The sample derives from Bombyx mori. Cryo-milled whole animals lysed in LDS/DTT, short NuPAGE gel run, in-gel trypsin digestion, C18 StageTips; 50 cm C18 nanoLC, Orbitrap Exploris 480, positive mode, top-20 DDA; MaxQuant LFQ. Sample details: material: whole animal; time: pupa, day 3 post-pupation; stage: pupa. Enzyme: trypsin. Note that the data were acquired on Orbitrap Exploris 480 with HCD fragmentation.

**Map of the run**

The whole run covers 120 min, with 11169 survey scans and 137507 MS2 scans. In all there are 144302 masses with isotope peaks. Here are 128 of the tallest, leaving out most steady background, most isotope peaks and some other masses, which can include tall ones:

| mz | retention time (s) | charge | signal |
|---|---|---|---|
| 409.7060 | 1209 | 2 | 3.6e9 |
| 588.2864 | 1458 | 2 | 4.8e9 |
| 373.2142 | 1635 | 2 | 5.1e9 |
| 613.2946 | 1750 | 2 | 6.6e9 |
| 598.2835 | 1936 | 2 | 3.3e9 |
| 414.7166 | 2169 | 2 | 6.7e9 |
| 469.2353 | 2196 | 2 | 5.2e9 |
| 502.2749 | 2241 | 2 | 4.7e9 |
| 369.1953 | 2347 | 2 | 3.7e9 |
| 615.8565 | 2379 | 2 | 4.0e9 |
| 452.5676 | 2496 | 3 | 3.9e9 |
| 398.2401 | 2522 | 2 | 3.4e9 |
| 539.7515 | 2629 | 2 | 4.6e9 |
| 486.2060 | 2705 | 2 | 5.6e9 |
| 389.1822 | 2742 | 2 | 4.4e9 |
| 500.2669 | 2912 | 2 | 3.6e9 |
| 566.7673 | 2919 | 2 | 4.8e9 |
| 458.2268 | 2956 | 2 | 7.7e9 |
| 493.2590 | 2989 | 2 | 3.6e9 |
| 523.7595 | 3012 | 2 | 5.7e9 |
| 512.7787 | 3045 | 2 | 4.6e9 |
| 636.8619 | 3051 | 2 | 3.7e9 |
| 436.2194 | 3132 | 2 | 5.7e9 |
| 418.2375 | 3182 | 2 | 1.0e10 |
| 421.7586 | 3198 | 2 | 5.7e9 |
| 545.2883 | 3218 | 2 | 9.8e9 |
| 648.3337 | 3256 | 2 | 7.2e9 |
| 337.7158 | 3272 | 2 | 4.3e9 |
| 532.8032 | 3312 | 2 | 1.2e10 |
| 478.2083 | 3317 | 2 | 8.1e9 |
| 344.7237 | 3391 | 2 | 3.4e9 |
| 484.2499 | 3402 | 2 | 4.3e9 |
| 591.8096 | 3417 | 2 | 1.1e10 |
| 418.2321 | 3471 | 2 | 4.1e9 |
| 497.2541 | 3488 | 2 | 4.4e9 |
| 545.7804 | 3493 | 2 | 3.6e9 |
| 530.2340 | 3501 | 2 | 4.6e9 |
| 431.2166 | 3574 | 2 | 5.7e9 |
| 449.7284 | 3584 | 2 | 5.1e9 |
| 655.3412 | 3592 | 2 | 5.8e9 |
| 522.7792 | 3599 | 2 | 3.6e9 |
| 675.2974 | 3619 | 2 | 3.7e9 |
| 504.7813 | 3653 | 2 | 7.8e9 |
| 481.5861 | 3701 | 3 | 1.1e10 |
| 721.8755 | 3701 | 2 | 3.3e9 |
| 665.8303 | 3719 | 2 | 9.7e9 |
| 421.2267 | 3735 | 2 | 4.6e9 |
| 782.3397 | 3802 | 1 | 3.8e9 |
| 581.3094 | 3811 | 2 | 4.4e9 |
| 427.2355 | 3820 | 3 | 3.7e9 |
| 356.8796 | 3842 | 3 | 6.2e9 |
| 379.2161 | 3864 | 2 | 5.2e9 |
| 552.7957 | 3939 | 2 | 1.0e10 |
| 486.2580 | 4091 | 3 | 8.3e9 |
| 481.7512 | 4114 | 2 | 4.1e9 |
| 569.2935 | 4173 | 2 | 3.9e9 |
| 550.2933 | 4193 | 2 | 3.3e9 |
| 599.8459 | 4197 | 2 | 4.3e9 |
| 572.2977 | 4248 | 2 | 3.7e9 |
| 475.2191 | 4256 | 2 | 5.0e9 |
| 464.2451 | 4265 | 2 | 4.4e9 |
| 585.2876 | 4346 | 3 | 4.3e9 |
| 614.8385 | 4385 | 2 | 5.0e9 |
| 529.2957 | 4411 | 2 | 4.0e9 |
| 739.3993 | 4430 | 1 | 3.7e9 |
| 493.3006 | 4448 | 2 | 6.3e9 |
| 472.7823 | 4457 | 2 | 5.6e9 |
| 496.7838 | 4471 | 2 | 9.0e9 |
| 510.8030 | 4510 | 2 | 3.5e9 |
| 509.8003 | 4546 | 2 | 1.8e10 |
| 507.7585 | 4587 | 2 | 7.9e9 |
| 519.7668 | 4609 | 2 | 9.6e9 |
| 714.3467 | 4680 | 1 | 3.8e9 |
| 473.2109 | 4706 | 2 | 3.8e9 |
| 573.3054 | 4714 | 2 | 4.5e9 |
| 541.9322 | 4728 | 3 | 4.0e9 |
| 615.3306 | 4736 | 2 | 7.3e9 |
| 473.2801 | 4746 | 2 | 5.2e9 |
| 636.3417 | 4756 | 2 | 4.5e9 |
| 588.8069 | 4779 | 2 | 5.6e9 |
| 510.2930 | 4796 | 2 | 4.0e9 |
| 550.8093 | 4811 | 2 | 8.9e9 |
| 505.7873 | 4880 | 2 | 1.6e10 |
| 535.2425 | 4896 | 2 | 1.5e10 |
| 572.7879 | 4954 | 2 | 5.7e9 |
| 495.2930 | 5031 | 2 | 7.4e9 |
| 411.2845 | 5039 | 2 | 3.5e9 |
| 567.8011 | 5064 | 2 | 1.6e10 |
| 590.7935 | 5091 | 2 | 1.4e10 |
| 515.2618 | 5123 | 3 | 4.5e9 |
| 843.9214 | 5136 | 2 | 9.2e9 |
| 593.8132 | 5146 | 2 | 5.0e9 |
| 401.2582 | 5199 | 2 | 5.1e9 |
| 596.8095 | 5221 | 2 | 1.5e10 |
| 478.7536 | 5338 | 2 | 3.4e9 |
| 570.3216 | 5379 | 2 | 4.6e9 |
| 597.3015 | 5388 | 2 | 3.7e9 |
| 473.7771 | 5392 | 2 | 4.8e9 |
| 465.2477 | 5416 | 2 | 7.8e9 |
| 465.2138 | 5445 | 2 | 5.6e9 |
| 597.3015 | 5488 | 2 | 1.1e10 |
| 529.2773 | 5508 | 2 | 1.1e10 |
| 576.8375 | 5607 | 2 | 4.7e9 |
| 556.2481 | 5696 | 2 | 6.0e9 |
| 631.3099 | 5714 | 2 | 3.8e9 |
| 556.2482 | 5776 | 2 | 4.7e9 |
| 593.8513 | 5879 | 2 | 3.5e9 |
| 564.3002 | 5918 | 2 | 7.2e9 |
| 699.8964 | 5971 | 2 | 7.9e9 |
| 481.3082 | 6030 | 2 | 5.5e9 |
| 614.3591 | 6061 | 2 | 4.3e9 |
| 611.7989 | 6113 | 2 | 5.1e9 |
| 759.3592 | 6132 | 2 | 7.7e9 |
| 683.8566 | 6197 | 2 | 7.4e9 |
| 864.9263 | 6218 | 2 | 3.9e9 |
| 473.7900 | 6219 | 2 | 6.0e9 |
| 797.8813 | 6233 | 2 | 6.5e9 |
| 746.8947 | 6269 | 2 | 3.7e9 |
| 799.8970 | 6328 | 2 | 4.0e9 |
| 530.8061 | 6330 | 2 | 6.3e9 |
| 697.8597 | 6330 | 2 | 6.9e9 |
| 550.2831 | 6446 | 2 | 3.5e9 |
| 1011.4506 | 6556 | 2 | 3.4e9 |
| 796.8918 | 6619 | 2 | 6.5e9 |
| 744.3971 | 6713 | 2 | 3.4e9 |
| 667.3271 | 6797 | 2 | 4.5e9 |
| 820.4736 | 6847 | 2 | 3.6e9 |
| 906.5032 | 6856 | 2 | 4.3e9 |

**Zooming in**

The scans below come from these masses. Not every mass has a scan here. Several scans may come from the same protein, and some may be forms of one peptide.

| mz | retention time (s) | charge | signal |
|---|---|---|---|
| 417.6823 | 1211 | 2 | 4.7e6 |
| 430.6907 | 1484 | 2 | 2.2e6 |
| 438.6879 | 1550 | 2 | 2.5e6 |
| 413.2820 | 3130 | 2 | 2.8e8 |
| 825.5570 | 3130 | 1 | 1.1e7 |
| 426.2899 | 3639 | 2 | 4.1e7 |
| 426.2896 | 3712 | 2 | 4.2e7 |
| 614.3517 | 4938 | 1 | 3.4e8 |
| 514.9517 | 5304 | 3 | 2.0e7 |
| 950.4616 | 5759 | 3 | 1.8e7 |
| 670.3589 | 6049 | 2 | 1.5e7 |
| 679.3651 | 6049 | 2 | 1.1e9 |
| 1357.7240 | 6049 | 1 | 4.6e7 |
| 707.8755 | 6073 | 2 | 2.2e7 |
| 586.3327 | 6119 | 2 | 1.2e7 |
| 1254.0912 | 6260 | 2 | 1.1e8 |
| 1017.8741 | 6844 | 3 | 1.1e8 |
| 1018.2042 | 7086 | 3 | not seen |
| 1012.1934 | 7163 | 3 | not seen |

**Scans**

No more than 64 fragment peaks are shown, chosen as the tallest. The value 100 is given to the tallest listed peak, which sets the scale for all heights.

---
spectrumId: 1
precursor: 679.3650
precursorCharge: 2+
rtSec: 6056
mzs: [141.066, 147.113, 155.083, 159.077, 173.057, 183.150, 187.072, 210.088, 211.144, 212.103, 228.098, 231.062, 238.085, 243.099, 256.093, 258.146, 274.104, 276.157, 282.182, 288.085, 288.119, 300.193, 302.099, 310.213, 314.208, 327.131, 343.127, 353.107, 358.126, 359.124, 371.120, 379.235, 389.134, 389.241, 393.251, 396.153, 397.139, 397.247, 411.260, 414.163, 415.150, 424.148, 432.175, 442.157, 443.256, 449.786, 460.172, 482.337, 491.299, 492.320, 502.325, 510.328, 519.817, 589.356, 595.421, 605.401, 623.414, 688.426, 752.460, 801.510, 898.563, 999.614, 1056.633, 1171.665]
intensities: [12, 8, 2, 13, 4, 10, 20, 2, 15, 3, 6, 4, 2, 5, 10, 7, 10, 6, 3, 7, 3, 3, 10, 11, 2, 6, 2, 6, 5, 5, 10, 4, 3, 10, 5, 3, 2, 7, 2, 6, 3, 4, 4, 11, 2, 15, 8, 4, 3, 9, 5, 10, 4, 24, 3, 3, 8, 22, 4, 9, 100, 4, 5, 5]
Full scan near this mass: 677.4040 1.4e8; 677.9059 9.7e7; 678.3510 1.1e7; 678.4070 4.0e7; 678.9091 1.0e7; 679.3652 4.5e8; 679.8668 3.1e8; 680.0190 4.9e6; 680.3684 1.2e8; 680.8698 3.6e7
Possible peptides:
1. ADDGTPLVSLLEK | 0.99
Source protein: Fructose-bisphosphate aldolase (778467, A0A8R2DMD5)
Interpreted peaks: 147.113 is y1 | 159.077 is a2 | 173.057 is int. DG | 183.150 is int. PL-CO | 187.072 is b2 | 211.144 is int. PL | 231.062 is int. DD | 258.146 is y2-H2O | 274.104 is a3 | 276.157 is y2 | 282.182 is int. LVS-H2O | 288.085 is int. DDG | 300.193 is int. LVS | 302.099 is b3 | 310.213 is int. PLV | 314.208 is int. SLL | 359.124 is b4 | 389.134 is int. DDGT | 389.241 is y3 | 397.247 is int. PLVS | 411.260 is int. TPLV | 432.175 is a5 | 442.157 is b5-H2O | 449.786 is y8++ | 460.172 is b5 | 491.299 is y9-H2O++ | 502.325 is y4 | 510.328 is int. PLVSL | 519.817 is y10-H2O++ | 589.356 is y5 | 623.414 is int. PLVSLL | 688.426 is y6 | 801.510 is y7 | 898.563 is y8 | 999.614 is y9 | 1056.633 is y10 | 1171.665 is y11

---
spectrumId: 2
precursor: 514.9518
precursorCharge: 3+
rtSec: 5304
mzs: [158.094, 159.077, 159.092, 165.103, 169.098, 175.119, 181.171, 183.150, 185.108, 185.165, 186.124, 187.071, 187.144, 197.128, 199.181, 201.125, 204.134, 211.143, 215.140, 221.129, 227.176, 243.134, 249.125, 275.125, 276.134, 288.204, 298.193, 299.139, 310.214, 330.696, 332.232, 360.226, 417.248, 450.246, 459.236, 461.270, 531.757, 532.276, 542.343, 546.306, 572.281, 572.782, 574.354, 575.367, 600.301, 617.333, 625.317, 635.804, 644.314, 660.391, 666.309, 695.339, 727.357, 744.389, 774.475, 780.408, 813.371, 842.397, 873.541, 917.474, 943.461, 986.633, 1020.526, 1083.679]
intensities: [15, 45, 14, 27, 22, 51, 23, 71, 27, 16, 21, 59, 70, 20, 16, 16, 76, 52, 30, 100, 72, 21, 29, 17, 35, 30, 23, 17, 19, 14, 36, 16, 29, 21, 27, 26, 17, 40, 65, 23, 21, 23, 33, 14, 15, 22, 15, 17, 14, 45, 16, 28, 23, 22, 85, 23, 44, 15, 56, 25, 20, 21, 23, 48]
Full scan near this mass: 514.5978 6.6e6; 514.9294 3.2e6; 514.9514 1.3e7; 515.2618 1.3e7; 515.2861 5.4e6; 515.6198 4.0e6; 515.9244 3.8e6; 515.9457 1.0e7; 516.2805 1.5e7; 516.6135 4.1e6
Possible peptides:
1. ADDGTPLVSLLEKK(cam) | 0.40
2. ADDGTPLVSLLEK(cam)K | 0.35
Same sequence; the site is what is uncertain.
Source protein: Fructose-bisphosphate aldolase (778467, A0A8R2DMD5), if the peptide is right
Interpreted peaks (first sequence): 159.077 is a2 | 186.124 is y1-H2O | 187.071 is b2 | 204.134 is y1 | 310.214 is int. PLV | 332.232 is y2 | 461.270 is y3 | 542.343 is y9++ | 574.354 is y4 | 774.475 is y6 | 873.541 is y7 | 986.633 is y8 | 1083.679 is y9

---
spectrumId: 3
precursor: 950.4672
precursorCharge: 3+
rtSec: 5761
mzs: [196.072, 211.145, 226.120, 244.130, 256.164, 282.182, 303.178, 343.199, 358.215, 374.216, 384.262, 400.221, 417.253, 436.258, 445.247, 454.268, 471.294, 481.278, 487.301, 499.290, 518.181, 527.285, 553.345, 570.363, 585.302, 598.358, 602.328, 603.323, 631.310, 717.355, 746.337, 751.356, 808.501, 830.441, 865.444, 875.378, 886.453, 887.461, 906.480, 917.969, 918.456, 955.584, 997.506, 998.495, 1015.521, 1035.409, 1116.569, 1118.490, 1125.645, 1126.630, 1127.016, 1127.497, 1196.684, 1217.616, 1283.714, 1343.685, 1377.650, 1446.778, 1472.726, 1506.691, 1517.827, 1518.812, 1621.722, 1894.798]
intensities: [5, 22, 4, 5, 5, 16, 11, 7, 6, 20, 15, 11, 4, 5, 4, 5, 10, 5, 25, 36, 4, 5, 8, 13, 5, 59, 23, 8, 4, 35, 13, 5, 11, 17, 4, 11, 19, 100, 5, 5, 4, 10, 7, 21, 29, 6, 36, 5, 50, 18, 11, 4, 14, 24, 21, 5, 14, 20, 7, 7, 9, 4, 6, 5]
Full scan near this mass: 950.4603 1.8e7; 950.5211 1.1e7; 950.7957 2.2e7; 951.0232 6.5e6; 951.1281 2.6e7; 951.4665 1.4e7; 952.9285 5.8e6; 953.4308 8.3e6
Possible peptides:
1. VDKGVVPLFGSEDEC(cam)TTQGLDDLAQR | 0.90
Source protein: Fructose-bisphosphate aldolase (778467, A0A8R2DMD5)
Interpreted peaks: 211.145 is int. PL | 244.130 is int. DK | 256.164 is int. GVV | 303.178 is y2 | 343.199 is b3 | 358.215 is int. PLF | 374.216 is y3 | 384.262 is int. KGVV | 400.221 is b4 | 471.294 is a5 | 481.278 is b5-H2O | 487.301 is y4 | 499.290 is b5 | 570.363 is a6 | 585.302 is y5-NH3 | 598.358 is b6 | 602.328 is y5 | 631.310 is int. PLFGSE | 717.355 is y6 | 808.501 is b8 | 830.441 is y7 | 887.461 is y8 | 997.506 is y9-H2O | 998.495 is y9-NH3 | 1015.521 is y9 | 1116.569 is y10 | 1217.616 is y11 | 1343.685 is b13 | 1377.650 is y12 | 1472.726 is b14 | 1506.691 is y13 | 1621.722 is y14

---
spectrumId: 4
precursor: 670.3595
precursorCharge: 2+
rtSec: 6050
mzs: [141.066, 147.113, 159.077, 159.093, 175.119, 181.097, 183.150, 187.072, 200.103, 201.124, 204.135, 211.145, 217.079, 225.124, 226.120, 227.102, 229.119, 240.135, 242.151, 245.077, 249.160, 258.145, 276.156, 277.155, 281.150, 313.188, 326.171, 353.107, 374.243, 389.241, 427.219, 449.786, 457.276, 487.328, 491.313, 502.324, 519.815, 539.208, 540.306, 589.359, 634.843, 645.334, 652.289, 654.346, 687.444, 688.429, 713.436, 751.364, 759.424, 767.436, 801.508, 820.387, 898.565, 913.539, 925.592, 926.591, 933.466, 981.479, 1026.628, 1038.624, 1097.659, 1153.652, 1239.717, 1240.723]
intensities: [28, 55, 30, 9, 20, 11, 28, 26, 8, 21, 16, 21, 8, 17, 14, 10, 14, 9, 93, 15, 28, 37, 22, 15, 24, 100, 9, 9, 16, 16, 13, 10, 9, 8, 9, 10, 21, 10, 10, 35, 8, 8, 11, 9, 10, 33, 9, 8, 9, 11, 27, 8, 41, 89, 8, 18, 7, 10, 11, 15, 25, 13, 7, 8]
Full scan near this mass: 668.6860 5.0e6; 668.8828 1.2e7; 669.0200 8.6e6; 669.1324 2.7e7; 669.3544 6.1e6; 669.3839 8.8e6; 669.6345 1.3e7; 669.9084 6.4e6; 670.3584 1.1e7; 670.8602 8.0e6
Against scan 1, this peptide measures about 18.01 Da lighter. Shared peaks include scan 1's y2, y3, y4, y5, y6, y7, y8 and y8++. Moved by the same mass: scan 1's y10 to 1038.624, y11 to 1153.652.
Possible peptides:
1. ADDGT(-h2o)PLVSLLEK | 0.80
2. ADD(-h2o)GTPLVSLLEK | 0.05
Same sequence; the site is what is uncertain.
Source protein: Fructose-bisphosphate aldolase (778467, A0A8R2DMD5)
Interpreted peaks (first sequence): 147.113 is y1 | 159.077 is a2 | 187.072 is b2 | 258.145 is y2-H2O | 276.156 is y2 | 389.241 is y3 | 449.786 is y8++ | 502.324 is y4 | 519.815 is y10++ | 539.208 is b6 | 589.359 is y5 | 634.843 is y12++ | 652.289 is b7 | 688.429 is y6 | 751.364 is b8 | 801.508 is y7 | 820.387 is b9-H2O | 898.565 is y8 | 933.466 is b10-H2O | 1038.624 is y10 | 1153.652 is y11

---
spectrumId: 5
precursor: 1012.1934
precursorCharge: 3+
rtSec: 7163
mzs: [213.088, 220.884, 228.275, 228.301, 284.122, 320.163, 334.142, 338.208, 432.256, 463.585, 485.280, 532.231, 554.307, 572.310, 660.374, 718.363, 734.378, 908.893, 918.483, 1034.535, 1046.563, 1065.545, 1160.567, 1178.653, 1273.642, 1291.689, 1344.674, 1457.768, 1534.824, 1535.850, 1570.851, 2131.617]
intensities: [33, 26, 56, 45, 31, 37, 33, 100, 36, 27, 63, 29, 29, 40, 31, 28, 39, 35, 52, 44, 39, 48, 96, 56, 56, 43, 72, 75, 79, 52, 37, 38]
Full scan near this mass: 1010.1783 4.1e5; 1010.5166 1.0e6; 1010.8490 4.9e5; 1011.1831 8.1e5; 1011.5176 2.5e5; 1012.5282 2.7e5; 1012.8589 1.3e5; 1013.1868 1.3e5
Possible peptides:
1. QLLFSSDAVLSEN(-nh3)ISGVILFHETLYQK | 0.30
2. Q(-nh3)LLFSSDAVLSENISGVILFHETLYQK | 0.05
Same sequence; the site is what is uncertain.
Source protein: Fructose-bisphosphate aldolase (778467, A0A8R2DMD5), if the peptide is right
Interpreted peaks (first sequence): 338.208 is b3-NH3 | 485.280 is b4-NH3 | 572.310 is b5-NH3 | 918.483 is y7 | 1065.545 is y8 | 1273.642 is b12-NH3 | 1291.689 is y10 | 1534.824 is y13

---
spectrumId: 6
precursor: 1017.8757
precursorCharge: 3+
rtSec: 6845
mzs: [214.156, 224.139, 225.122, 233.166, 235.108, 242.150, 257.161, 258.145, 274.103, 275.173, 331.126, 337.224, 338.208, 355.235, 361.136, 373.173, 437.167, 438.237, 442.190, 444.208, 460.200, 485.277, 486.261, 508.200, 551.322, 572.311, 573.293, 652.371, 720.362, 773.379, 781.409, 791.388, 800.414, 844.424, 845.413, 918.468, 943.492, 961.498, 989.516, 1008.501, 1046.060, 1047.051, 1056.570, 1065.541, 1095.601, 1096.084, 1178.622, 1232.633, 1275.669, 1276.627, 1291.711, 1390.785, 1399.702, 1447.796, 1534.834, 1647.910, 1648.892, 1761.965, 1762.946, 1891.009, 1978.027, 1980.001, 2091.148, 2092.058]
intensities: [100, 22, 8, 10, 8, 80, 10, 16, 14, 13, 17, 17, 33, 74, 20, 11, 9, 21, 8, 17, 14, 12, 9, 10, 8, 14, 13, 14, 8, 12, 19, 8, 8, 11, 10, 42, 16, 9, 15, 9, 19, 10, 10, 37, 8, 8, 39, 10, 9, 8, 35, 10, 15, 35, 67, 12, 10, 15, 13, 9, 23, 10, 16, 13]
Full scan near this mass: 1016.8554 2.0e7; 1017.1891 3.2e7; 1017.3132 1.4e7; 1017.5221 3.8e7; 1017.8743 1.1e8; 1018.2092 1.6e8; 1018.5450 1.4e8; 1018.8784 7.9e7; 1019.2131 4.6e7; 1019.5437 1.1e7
Possible peptides:
1. QLLFSSDAVLSENISGVILFHETLYQK | 0.99
Source protein: Fructose-bisphosphate aldolase (778467, A0A8R2DMD5)
Interpreted peaks: 214.156 is a2 | 224.139 is b2-H2O | 225.122 is b2-NH3 | 235.108 is int. FS | 242.150 is b2 | 257.161 is y2-H2O | 258.145 is y2-NH3 | 274.103 is int. SDA | 275.173 is y2 | 331.126 is int. SEN | 337.224 is b3-H2O | 338.208 is b3-NH3 | 355.235 is b3 | 361.136 is int. SSDA | 373.173 is int. SDAV | 437.167 is int. FSSD | 438.237 is y3 | 444.208 is int. LSEN | 485.277 is b4-NH3 | 551.322 is y4 | 572.311 is b5-NH3 | 652.371 is y5 | 773.379 is b7-H2O | 781.409 is y6 | 791.388 is b7 | 844.424 is b8-H2O | 845.413 is b8-NH3 | 918.468 is y7 | 943.492 is b9-H2O | 961.498 is b9 | 989.516 is y17++ | 1046.060 is y18++ | 1056.570 is b10-H2O | 1065.541 is y8 | 1095.601 is y19++ | 1178.622 is y9 | 1275.669 is y23++ | 1291.711 is y10 | 1390.785 is y11 | 1447.796 is y12 | 1534.834 is y13 | 1647.910 is y14 | 1761.965 is y15 | 1891.009 is y16 | 1978.027 is y17 | 2091.148 is y18

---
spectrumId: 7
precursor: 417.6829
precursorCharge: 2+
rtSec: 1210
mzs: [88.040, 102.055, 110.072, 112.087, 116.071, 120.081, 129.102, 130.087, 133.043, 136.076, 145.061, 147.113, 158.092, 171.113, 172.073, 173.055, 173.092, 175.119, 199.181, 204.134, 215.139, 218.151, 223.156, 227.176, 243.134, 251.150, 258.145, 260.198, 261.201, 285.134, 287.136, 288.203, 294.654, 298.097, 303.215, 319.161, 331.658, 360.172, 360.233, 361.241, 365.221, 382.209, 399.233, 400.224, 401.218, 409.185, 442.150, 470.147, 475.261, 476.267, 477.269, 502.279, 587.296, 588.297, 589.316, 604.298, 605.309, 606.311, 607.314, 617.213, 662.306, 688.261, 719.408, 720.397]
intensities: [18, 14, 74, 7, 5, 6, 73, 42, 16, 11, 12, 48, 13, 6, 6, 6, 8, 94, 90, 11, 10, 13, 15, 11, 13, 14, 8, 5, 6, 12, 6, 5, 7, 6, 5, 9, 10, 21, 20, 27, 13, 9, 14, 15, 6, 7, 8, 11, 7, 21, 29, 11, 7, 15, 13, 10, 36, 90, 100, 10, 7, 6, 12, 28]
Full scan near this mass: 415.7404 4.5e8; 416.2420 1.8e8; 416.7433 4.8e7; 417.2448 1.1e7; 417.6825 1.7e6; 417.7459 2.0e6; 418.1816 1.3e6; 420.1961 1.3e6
Possible peptides:
1. DGC(cam)HFAK | 0.99
Source protein: Fructose-bisphosphate aldolase (778467, A0A8R2DMD5)
Interpreted peaks: 88.040 is a1 | 110.072 is imm(H) | 120.081 is imm(F) | 129.102 is y1-H2O | 130.087 is y1-NH3 | 133.043 is imm(C(cam)) | 145.061 is a2 | 147.113 is y1 | 173.055 is b2 | 218.151 is y2 | 331.658 is y5++ | 360.172 is y6++ | 365.221 is y3 | 442.150 is a4 | 470.147 is b4 | 502.279 is y4 | 617.213 is b5 | 662.306 is y5 | 688.261 is b6

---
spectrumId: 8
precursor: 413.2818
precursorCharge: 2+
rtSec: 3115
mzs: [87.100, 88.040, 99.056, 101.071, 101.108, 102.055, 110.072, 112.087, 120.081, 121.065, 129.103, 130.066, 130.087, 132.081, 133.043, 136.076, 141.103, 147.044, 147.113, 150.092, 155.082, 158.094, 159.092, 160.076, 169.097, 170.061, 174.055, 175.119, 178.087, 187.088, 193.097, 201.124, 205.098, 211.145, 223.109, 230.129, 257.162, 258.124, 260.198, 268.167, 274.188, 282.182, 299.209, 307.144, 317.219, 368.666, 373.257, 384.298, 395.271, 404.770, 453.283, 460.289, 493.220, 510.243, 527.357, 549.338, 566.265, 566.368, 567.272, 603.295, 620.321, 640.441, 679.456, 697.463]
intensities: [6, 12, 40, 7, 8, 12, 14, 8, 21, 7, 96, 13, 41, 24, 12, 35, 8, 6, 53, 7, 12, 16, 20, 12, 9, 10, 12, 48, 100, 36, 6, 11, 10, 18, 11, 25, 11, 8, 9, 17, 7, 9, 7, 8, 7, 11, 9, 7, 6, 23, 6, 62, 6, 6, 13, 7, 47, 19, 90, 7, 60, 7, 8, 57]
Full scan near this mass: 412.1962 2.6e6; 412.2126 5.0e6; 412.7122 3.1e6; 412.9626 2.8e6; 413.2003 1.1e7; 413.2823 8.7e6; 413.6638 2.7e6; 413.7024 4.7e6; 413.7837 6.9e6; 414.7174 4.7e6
Possible peptides:
1. KGIIPGIK | 0.98
Source protein: Fructose-bisphosphate aldolase (778467, A0A8R2DMD5)
Interpreted peaks: 101.108 is a1 | 129.103 is y1-H2O | 130.087 is y1-NH3 | 147.113 is y1 | 169.097 is b2-NH3 | 260.198 is y2 | 268.167 is int. IPG | 282.182 is b3-NH3 | 299.209 is b3 | 317.219 is y3 | 395.271 is b4-NH3 | 404.770 is prec-NH3++ | 527.357 is y5 | 549.338 is b6-NH3 | 566.368 is b6 | 640.441 is y6 | 679.456 is b7 | 697.463 is y7

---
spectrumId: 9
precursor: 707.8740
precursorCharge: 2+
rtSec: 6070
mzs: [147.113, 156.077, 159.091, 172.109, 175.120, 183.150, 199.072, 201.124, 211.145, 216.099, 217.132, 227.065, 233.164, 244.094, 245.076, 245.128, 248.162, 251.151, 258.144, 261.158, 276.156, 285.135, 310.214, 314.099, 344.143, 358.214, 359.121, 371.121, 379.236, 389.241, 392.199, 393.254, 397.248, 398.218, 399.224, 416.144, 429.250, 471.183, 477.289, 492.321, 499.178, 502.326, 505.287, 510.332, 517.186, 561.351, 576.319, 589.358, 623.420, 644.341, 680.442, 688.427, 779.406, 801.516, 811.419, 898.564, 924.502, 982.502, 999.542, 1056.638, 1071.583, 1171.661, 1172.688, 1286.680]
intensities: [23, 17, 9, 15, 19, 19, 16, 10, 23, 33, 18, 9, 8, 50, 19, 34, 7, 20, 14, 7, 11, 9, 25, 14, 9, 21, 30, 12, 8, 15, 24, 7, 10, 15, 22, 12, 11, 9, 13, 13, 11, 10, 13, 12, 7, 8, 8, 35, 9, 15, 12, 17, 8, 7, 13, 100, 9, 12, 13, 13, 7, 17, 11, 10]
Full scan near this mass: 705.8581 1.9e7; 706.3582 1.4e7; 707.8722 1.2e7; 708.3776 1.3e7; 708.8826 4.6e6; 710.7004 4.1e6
Against scan 1, the neutral mass is about 57.02 Da heavier. The peaks in common include scan 1's y3, y4, y5, y6, y7, y8, y10 and y11. Shifted by that mass: that scan's b2 to 244.094, b3 to 359.121, b4 to 416.144, b5 to 517.186.
Possible peptides:
1. (cam)-ADDGTPLVSLLEK | 0.80
2. AD(cam)DGTPLVSLLEK | 0.05
Same sequence; the site is what is uncertain.
Source protein: Fructose-bisphosphate aldolase (778467, A0A8R2DMD5)
Interpreted peaks (first sequence): 147.113 is y1 | 183.150 is int. PL-CO | 201.124 is int. SL | 211.145 is int. PL | 216.099 is a2 | 244.094 is b2 | 258.144 is y2-H2O | 276.156 is y2 | 310.214 is int. PLV | 359.121 is b3 | 389.241 is y3 | 397.248 is int. PLVS | 416.144 is b4 | 499.178 is b5-H2O | 502.326 is y4 | 510.332 is int. PLVSL | 517.186 is b5 | 589.358 is y5 | 623.420 is int. PLVSLL | 688.427 is y6 | 801.516 is y7 | 898.564 is y8 | 1056.638 is y10 | 1171.661 is y11 | 1286.680 is y12

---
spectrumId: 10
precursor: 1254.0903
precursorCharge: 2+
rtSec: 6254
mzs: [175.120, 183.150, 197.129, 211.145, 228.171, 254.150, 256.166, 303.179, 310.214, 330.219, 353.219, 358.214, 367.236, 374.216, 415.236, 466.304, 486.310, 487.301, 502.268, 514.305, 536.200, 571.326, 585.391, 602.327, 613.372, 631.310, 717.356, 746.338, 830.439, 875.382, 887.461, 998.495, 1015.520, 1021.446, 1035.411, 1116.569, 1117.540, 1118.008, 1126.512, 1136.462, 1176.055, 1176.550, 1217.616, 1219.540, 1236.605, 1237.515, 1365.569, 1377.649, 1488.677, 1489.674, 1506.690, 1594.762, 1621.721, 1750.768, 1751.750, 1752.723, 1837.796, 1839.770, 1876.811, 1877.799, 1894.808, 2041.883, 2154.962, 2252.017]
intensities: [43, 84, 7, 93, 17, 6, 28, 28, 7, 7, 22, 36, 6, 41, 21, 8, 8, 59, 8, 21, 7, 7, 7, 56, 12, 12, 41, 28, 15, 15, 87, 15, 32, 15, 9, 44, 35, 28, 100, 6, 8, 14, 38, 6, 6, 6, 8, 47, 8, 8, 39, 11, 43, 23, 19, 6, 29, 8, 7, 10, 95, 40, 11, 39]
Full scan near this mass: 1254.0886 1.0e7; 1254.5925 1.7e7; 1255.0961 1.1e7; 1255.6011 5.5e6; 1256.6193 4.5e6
Against scan 3, the neutral mass is about 342.21 Da lighter. Shared peaks include that scan's y7, y8, y9, y10, y11, y12, y13 and y14.
Possible peptides:
1. GVVPLFGSEDEC(cam)TTQGLDDLAQR | 0.99
Source protein: Fructose-bisphosphate aldolase (778467, A0A8R2DMD5)
Interpreted peaks: 175.120 is y1 | 183.150 is int. PL-CO | 197.129 is int. VP | 211.145 is int. PL | 228.171 is a3 | 256.166 is b3 | 303.179 is y2 | 310.214 is int. VPL | 353.219 is b4 | 358.214 is int. PLF | 374.216 is y3 | 415.236 is int. PLFG | 466.304 is b5 | 487.301 is y4 | 502.268 is int. PLFGS | 602.327 is y5 | 613.372 is b6 | 631.310 is int. PLFGSE | 717.356 is y6 | 830.439 is y7 | 887.461 is y8 | 998.495 is y9-NH3 | 1015.520 is y9 | 1021.446 is y18++ | 1116.569 is y10 | 1118.008 is y20-NH3++ | 1126.512 is y20++ | 1176.055 is y21++ | 1176.550 is y21++ isotope | 1217.616 is y11 | 1377.649 is y12 | 1488.677 is y13-H2O | 1489.674 is y13-NH3 | 1506.690 is y13 | 1621.721 is y14 | 1750.768 is y15 | 1837.796 is y16 | 1876.811 is y17-H2O | 1877.799 is y17-NH3 | 1894.808 is y17 | 2041.883 is y18 | 2154.962 is y19 | 2252.017 is y20

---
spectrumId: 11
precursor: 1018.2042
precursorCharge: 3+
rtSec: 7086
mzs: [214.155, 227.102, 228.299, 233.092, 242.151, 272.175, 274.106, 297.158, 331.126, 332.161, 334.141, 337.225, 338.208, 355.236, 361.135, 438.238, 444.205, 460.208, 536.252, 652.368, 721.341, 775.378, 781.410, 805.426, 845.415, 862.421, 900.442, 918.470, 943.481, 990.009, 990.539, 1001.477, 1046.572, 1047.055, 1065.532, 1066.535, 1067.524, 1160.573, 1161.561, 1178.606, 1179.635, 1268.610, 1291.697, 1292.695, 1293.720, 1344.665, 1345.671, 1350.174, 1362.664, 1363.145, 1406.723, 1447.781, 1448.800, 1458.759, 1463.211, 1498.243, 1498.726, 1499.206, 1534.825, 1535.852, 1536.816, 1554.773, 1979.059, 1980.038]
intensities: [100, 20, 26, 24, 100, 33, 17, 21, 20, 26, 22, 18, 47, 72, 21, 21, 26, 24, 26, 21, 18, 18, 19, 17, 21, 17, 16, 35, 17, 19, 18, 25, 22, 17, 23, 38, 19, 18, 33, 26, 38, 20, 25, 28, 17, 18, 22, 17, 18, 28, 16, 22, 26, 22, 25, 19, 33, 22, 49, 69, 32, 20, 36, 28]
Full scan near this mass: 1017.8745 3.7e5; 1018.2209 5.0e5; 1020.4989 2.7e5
Compared with scan 6, this peptide measures about 0.99 Da heavier. Recurring here: scan 6's y5, y6, y7, y8, y9, y10, y12 and y13. Moved by the same mass, divided by the ion's charge: that scan's y17++ to 990.009, y18++ to 1046.572.
Possible peptides:
1. QLLFSSDAVLSEN(deam)ISGVILFHETLYQK | 0.90
Source protein: Fructose-bisphosphate aldolase (778467, A0A8R2DMD5)
Interpreted peaks: 214.155 is a2 | 242.151 is b2 | 274.106 is int. SDA | 337.225 is b3-H2O | 338.208 is b3-NH3 | 355.236 is b3 | 361.135 is int. SSDA | 438.238 is y3 | 652.368 is y5 | 781.410 is y6 | 845.415 is b8-NH3 | 862.421 is b8 | 900.442 is y7-H2O | 918.470 is y7 | 943.481 is b9-H2O | 990.009 is y17++ | 1046.572 is y18++ | 1065.532 is y8 | 1178.606 is y9 | 1291.697 is y10 | 1292.695 is y10 isotope | 1447.781 is y12 | 1534.825 is y13

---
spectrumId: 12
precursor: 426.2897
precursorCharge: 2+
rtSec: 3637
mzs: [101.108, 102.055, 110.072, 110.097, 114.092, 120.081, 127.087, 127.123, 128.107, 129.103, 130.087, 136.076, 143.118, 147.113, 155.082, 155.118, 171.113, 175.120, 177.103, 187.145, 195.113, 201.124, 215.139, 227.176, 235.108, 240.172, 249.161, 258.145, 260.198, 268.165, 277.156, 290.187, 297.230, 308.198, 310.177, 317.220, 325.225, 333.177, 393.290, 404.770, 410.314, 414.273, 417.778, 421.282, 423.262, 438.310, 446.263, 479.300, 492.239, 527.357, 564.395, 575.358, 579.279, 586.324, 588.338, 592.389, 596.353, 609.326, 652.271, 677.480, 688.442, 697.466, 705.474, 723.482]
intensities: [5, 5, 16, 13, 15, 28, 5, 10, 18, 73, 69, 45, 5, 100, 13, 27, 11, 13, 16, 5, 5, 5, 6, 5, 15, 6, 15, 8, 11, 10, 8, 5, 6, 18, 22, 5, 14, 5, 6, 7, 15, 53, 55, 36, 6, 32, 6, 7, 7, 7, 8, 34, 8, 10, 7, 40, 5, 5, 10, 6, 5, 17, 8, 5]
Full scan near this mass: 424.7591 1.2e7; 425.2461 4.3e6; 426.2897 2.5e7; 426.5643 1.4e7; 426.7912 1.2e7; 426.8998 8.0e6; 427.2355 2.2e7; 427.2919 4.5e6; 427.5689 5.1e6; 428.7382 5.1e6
Compared with scan 8, the neutral mass is about 26.02 Da heavier. Shared peaks include that scan's y1, y2, y3, y5 and y7. Moved by the same mass: that scan's b3 to 325.225, b6 to 592.389, b7 to 705.474.
Possible peptides:
1. (+26)-KGIIPGIK | 0.90
Source protein: Fructose-bisphosphate aldolase (778467, A0A8R2DMD5)
Interpreted peaks: 101.108 is imm(K) | 127.087 is int. PG-CO | 127.123 is a1 | 129.103 is y1-H2O | 130.087 is y1-NH3 | 143.118 is int. GI-CO | 147.113 is y1 | 155.082 is int. PG | 155.118 is b1 | 171.113 is int. GI | 195.113 is b2-NH3 | 227.176 is int. II | 260.198 is y2 | 268.165 is int. IPG | 297.230 is a3 | 308.198 is b3-NH3 | 317.220 is y3 | 325.225 is b3 | 410.314 is a4 | 414.273 is y4 | 417.778 is prec-NH3++ | 421.282 is b4-NH3 | 438.310 is b4 | 527.357 is y5 | 575.358 is b6-NH3 | 592.389 is b6 | 688.442 is b7-NH3 | 697.466 is y7 | 705.474 is b7

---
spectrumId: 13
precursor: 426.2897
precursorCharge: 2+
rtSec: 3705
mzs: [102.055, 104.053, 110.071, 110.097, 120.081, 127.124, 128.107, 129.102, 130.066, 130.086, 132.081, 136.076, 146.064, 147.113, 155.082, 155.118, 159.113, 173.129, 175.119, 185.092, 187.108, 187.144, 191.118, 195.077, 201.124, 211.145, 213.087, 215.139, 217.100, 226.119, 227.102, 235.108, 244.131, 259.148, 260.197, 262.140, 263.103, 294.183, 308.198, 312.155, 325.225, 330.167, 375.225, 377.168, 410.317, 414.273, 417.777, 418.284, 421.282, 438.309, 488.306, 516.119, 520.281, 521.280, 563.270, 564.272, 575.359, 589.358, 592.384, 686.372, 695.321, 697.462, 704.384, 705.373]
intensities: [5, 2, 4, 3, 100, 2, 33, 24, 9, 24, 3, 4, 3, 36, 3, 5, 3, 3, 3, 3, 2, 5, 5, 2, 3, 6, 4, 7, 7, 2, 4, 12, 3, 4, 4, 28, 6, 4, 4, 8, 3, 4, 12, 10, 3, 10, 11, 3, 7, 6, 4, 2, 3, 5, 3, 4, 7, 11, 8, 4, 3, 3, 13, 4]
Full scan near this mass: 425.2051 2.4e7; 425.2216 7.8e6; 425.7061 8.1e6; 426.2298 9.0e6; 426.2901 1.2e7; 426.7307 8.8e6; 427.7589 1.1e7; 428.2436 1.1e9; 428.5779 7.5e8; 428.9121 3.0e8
Same precursor as scan 12. Recurring here: that scan's b1, b3, b4, b6, y1, y2, y4 and y7.
Possible peptides:
1. (+26)-KGIIPGIK | 0.90
Source protein: Fructose-bisphosphate aldolase (778467, A0A8R2DMD5)
Interpreted peaks: 127.124 is a1 | 129.102 is y1-H2O | 130.086 is y1-NH3 | 147.113 is y1 | 155.118 is b1 | 211.145 is b4-NH3++ | 260.197 is y2 | 308.198 is b3-NH3 | 325.225 is b3 | 410.317 is a4 | 414.273 is y4 | 417.777 is prec-NH3++ | 421.282 is b4-NH3 | 438.309 is b4 | 575.359 is b6-NH3 | 592.384 is b6 | 697.462 is y7

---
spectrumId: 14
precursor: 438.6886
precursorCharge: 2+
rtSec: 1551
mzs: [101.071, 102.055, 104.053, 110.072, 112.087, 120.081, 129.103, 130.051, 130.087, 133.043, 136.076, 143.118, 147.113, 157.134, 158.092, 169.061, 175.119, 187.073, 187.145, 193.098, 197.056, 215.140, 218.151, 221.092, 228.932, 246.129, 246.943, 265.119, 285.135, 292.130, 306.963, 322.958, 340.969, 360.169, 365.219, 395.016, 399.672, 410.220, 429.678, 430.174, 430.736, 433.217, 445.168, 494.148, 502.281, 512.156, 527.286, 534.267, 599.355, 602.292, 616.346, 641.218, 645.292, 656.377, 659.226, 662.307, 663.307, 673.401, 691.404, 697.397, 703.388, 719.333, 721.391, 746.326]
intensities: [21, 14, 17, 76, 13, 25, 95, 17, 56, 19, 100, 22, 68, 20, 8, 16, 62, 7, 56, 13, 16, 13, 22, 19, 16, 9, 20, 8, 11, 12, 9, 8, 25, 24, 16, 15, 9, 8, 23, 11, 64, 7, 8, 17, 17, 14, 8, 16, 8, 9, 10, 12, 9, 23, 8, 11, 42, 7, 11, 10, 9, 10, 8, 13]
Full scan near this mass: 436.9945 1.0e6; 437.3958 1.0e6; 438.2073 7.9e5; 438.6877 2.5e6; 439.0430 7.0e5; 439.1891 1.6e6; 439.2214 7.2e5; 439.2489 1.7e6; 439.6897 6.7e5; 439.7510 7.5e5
Against scan 7, this peptide measures about 42.01 Da heavier. Recurring here: scan 7's y1, y2, y3, y4, y5 and y6++. Moved by the same mass: that scan's b4 to 512.156, b5 to 659.226.
Possible peptides:
1. (ac)-DGC(cam)HFAK | 0.80
Source protein: Fructose-bisphosphate aldolase (778467, A0A8R2DMD5), if the peptide is right
Interpreted peaks: 110.072 is imm(H) | 120.081 is imm(F) | 129.103 is y1-H2O | 130.051 is a1 | 130.087 is y1-NH3 | 133.043 is imm(C(cam)) | 147.113 is y1 | 187.073 is a2 | 197.056 is b2-H2O | 218.151 is y2 | 360.169 is y6++ | 365.219 is y3 | 429.678 is prec-H2O++ | 430.174 is prec-NH3++ | 445.168 is int. C(cam)HF | 494.148 is b4-H2O | 502.281 is y4 | 512.156 is b4 | 641.218 is b5-H2O | 659.226 is b5 | 662.307 is y5 | 719.333 is y6

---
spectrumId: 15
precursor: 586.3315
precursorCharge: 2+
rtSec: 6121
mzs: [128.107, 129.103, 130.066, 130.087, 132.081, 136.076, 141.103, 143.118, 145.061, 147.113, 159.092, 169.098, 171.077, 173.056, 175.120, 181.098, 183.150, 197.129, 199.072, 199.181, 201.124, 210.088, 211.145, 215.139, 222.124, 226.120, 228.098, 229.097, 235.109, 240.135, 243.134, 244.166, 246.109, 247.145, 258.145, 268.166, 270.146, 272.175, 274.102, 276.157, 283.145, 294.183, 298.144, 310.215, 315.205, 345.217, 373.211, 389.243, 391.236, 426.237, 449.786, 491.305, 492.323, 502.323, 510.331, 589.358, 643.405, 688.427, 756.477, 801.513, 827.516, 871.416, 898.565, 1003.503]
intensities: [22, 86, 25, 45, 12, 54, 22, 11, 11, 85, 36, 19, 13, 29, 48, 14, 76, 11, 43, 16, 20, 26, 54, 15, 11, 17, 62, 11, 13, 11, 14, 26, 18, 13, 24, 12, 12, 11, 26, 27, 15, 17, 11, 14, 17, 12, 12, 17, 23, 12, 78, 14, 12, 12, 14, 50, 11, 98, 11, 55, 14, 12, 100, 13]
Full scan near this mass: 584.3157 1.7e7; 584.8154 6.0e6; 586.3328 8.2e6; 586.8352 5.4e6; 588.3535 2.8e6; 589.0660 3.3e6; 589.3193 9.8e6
Compared with scan 1, the neutral mass is about 186.07 Da lighter. Recurring here: scan 1's y2, y3, y4, y5, y6, y7, y8 and y8++. Shifted by that mass: scan 1's b4 to 173.056 (b2 here), b5 to 274.102 (b3 here).
Possible peptides:
1. DGTPLVSLLEK | 0.99
Source protein: Fructose-bisphosphate aldolase (778467, A0A8R2DMD5)
Interpreted peaks: 129.103 is y1-H2O | 130.087 is y1-NH3 | 145.061 is a2 | 147.113 is y1 | 173.056 is b2 | 246.109 is a3 | 258.145 is y2-H2O | 274.102 is b3 | 276.157 is y2 | 310.215 is int. PLV | 389.243 is y3 | 449.786 is y8++ | 491.305 is y9-H2O++ | 502.323 is y4 | 510.331 is int. PLVSL | 589.358 is y5 | 688.427 is y6 | 801.513 is y7 | 898.565 is y8

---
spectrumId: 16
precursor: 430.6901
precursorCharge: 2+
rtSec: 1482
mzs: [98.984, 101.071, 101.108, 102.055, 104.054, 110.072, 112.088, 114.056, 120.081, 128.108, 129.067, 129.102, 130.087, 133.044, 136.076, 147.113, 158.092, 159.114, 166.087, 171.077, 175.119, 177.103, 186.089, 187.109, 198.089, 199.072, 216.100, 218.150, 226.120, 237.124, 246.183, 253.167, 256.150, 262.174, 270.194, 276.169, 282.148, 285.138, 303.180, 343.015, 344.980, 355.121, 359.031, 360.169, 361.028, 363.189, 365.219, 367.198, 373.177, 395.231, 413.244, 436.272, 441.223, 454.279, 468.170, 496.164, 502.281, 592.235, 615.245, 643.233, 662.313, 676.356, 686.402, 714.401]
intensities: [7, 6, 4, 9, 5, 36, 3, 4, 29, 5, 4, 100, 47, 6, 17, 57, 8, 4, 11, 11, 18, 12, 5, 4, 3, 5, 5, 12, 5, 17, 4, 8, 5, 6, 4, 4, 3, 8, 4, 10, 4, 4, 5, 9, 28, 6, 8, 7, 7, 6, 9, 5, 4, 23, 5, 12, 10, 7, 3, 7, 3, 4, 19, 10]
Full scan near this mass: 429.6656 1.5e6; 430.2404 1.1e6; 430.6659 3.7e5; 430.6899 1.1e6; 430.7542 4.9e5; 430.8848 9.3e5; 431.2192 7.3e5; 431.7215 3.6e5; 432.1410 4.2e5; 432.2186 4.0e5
Compared with scan 7, this peptide measures about 26.01 Da heavier. The peaks in common include scan 7's y1, y2, y3, y4, y5 and y6++. Moved by the same mass: that scan's b2 to 199.072, b4 to 496.164, b5 to 643.233.
Possible peptides:
1. (+26)-DGC(cam)HFAK | 0.85
Source protein: Fructose-bisphosphate aldolase (778467, A0A8R2DMD5)
Interpreted peaks: 101.108 is imm(K) | 110.072 is imm(H) | 114.056 is a1 | 120.081 is imm(F) | 129.102 is y1-H2O | 130.087 is y1-NH3 | 133.044 is imm(C(cam)) | 147.113 is y1 | 171.077 is a2 | 199.072 is b2 | 218.150 is y2 | 355.121 is int. GC(cam)H | 360.169 is y6++ | 365.219 is y3 | 468.170 is a4 | 496.164 is b4 | 502.281 is y4 | 643.233 is b5 | 662.313 is y5

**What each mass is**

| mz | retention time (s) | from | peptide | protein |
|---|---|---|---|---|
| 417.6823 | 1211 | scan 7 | DGC(cam)HFAK | Fructose-bisphosphate aldolase (A0A8R2DMD5) |
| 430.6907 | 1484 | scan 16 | (+26)-DGC(cam)HFAK | Fructose-bisphosphate aldolase (A0A8R2DMD5) |
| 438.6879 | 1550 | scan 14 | (ac)-DGC(cam)HFAK (uncertain) | Fructose-bisphosphate aldolase (A0A8R2DMD5), if the peptide is right |
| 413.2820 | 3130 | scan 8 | KGIIPGIK | Fructose-bisphosphate aldolase (A0A8R2DMD5) |
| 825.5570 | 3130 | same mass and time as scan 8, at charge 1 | KGIIPGIK | Fructose-bisphosphate aldolase (A0A8R2DMD5) |
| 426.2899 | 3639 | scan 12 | (+26)-KGIIPGIK | Fructose-bisphosphate aldolase (A0A8R2DMD5) |
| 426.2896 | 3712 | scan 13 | (+26)-KGIIPGIK | Fructose-bisphosphate aldolase (A0A8R2DMD5) |
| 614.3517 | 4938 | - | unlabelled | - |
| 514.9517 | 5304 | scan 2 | ADDGTPLVSLLEKK(cam) (only a guess) | Fructose-bisphosphate aldolase (A0A8R2DMD5), if the peptide is right |
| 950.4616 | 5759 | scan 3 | VDKGVVPLFGSEDEC(cam)TTQGLDDLAQR | Fructose-bisphosphate aldolase (A0A8R2DMD5) |
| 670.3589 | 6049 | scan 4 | ADDGT(-h2o)PLVSLLEK (site uncertain) | Fructose-bisphosphate aldolase (A0A8R2DMD5) |
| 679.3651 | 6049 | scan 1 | ADDGTPLVSLLEK | Fructose-bisphosphate aldolase (A0A8R2DMD5) |
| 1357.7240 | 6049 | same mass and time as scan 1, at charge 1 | ADDGTPLVSLLEK | Fructose-bisphosphate aldolase (A0A8R2DMD5) |
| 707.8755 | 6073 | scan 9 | (cam)-ADDGTPLVSLLEK (site uncertain) | Fructose-bisphosphate aldolase (A0A8R2DMD5) |
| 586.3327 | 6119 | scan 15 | DGTPLVSLLEK | Fructose-bisphosphate aldolase (A0A8R2DMD5) |
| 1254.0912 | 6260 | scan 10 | GVVPLFGSEDEC(cam)TTQGLDDLAQR | Fructose-bisphosphate aldolase (A0A8R2DMD5) |
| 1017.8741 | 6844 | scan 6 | QLLFSSDAVLSENISGVILFHETLYQK | Fructose-bisphosphate aldolase (A0A8R2DMD5) |
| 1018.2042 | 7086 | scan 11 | QLLFSSDAVLSEN(deam)ISGVILFHETLYQK | Fructose-bisphosphate aldolase (A0A8R2DMD5) |
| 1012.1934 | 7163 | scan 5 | QLLFSSDAVLSEN(-nh3)ISGVILFHETLYQK (only a guess) | Fructose-bisphosphate aldolase (A0A8R2DMD5), if the peptide is right |

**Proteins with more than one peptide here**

- Scans 1, 3, 4, 6, 7, 8, 9, 10, 11, 12, 13, 15 and 16: 7 peptides of Fructose-bisphosphate aldolase (778467, A0A8R2DMD5). These scans cover residues 89-162 and 169-175 of its 417 residues. Scans 2, 5 and 14 may belong here too.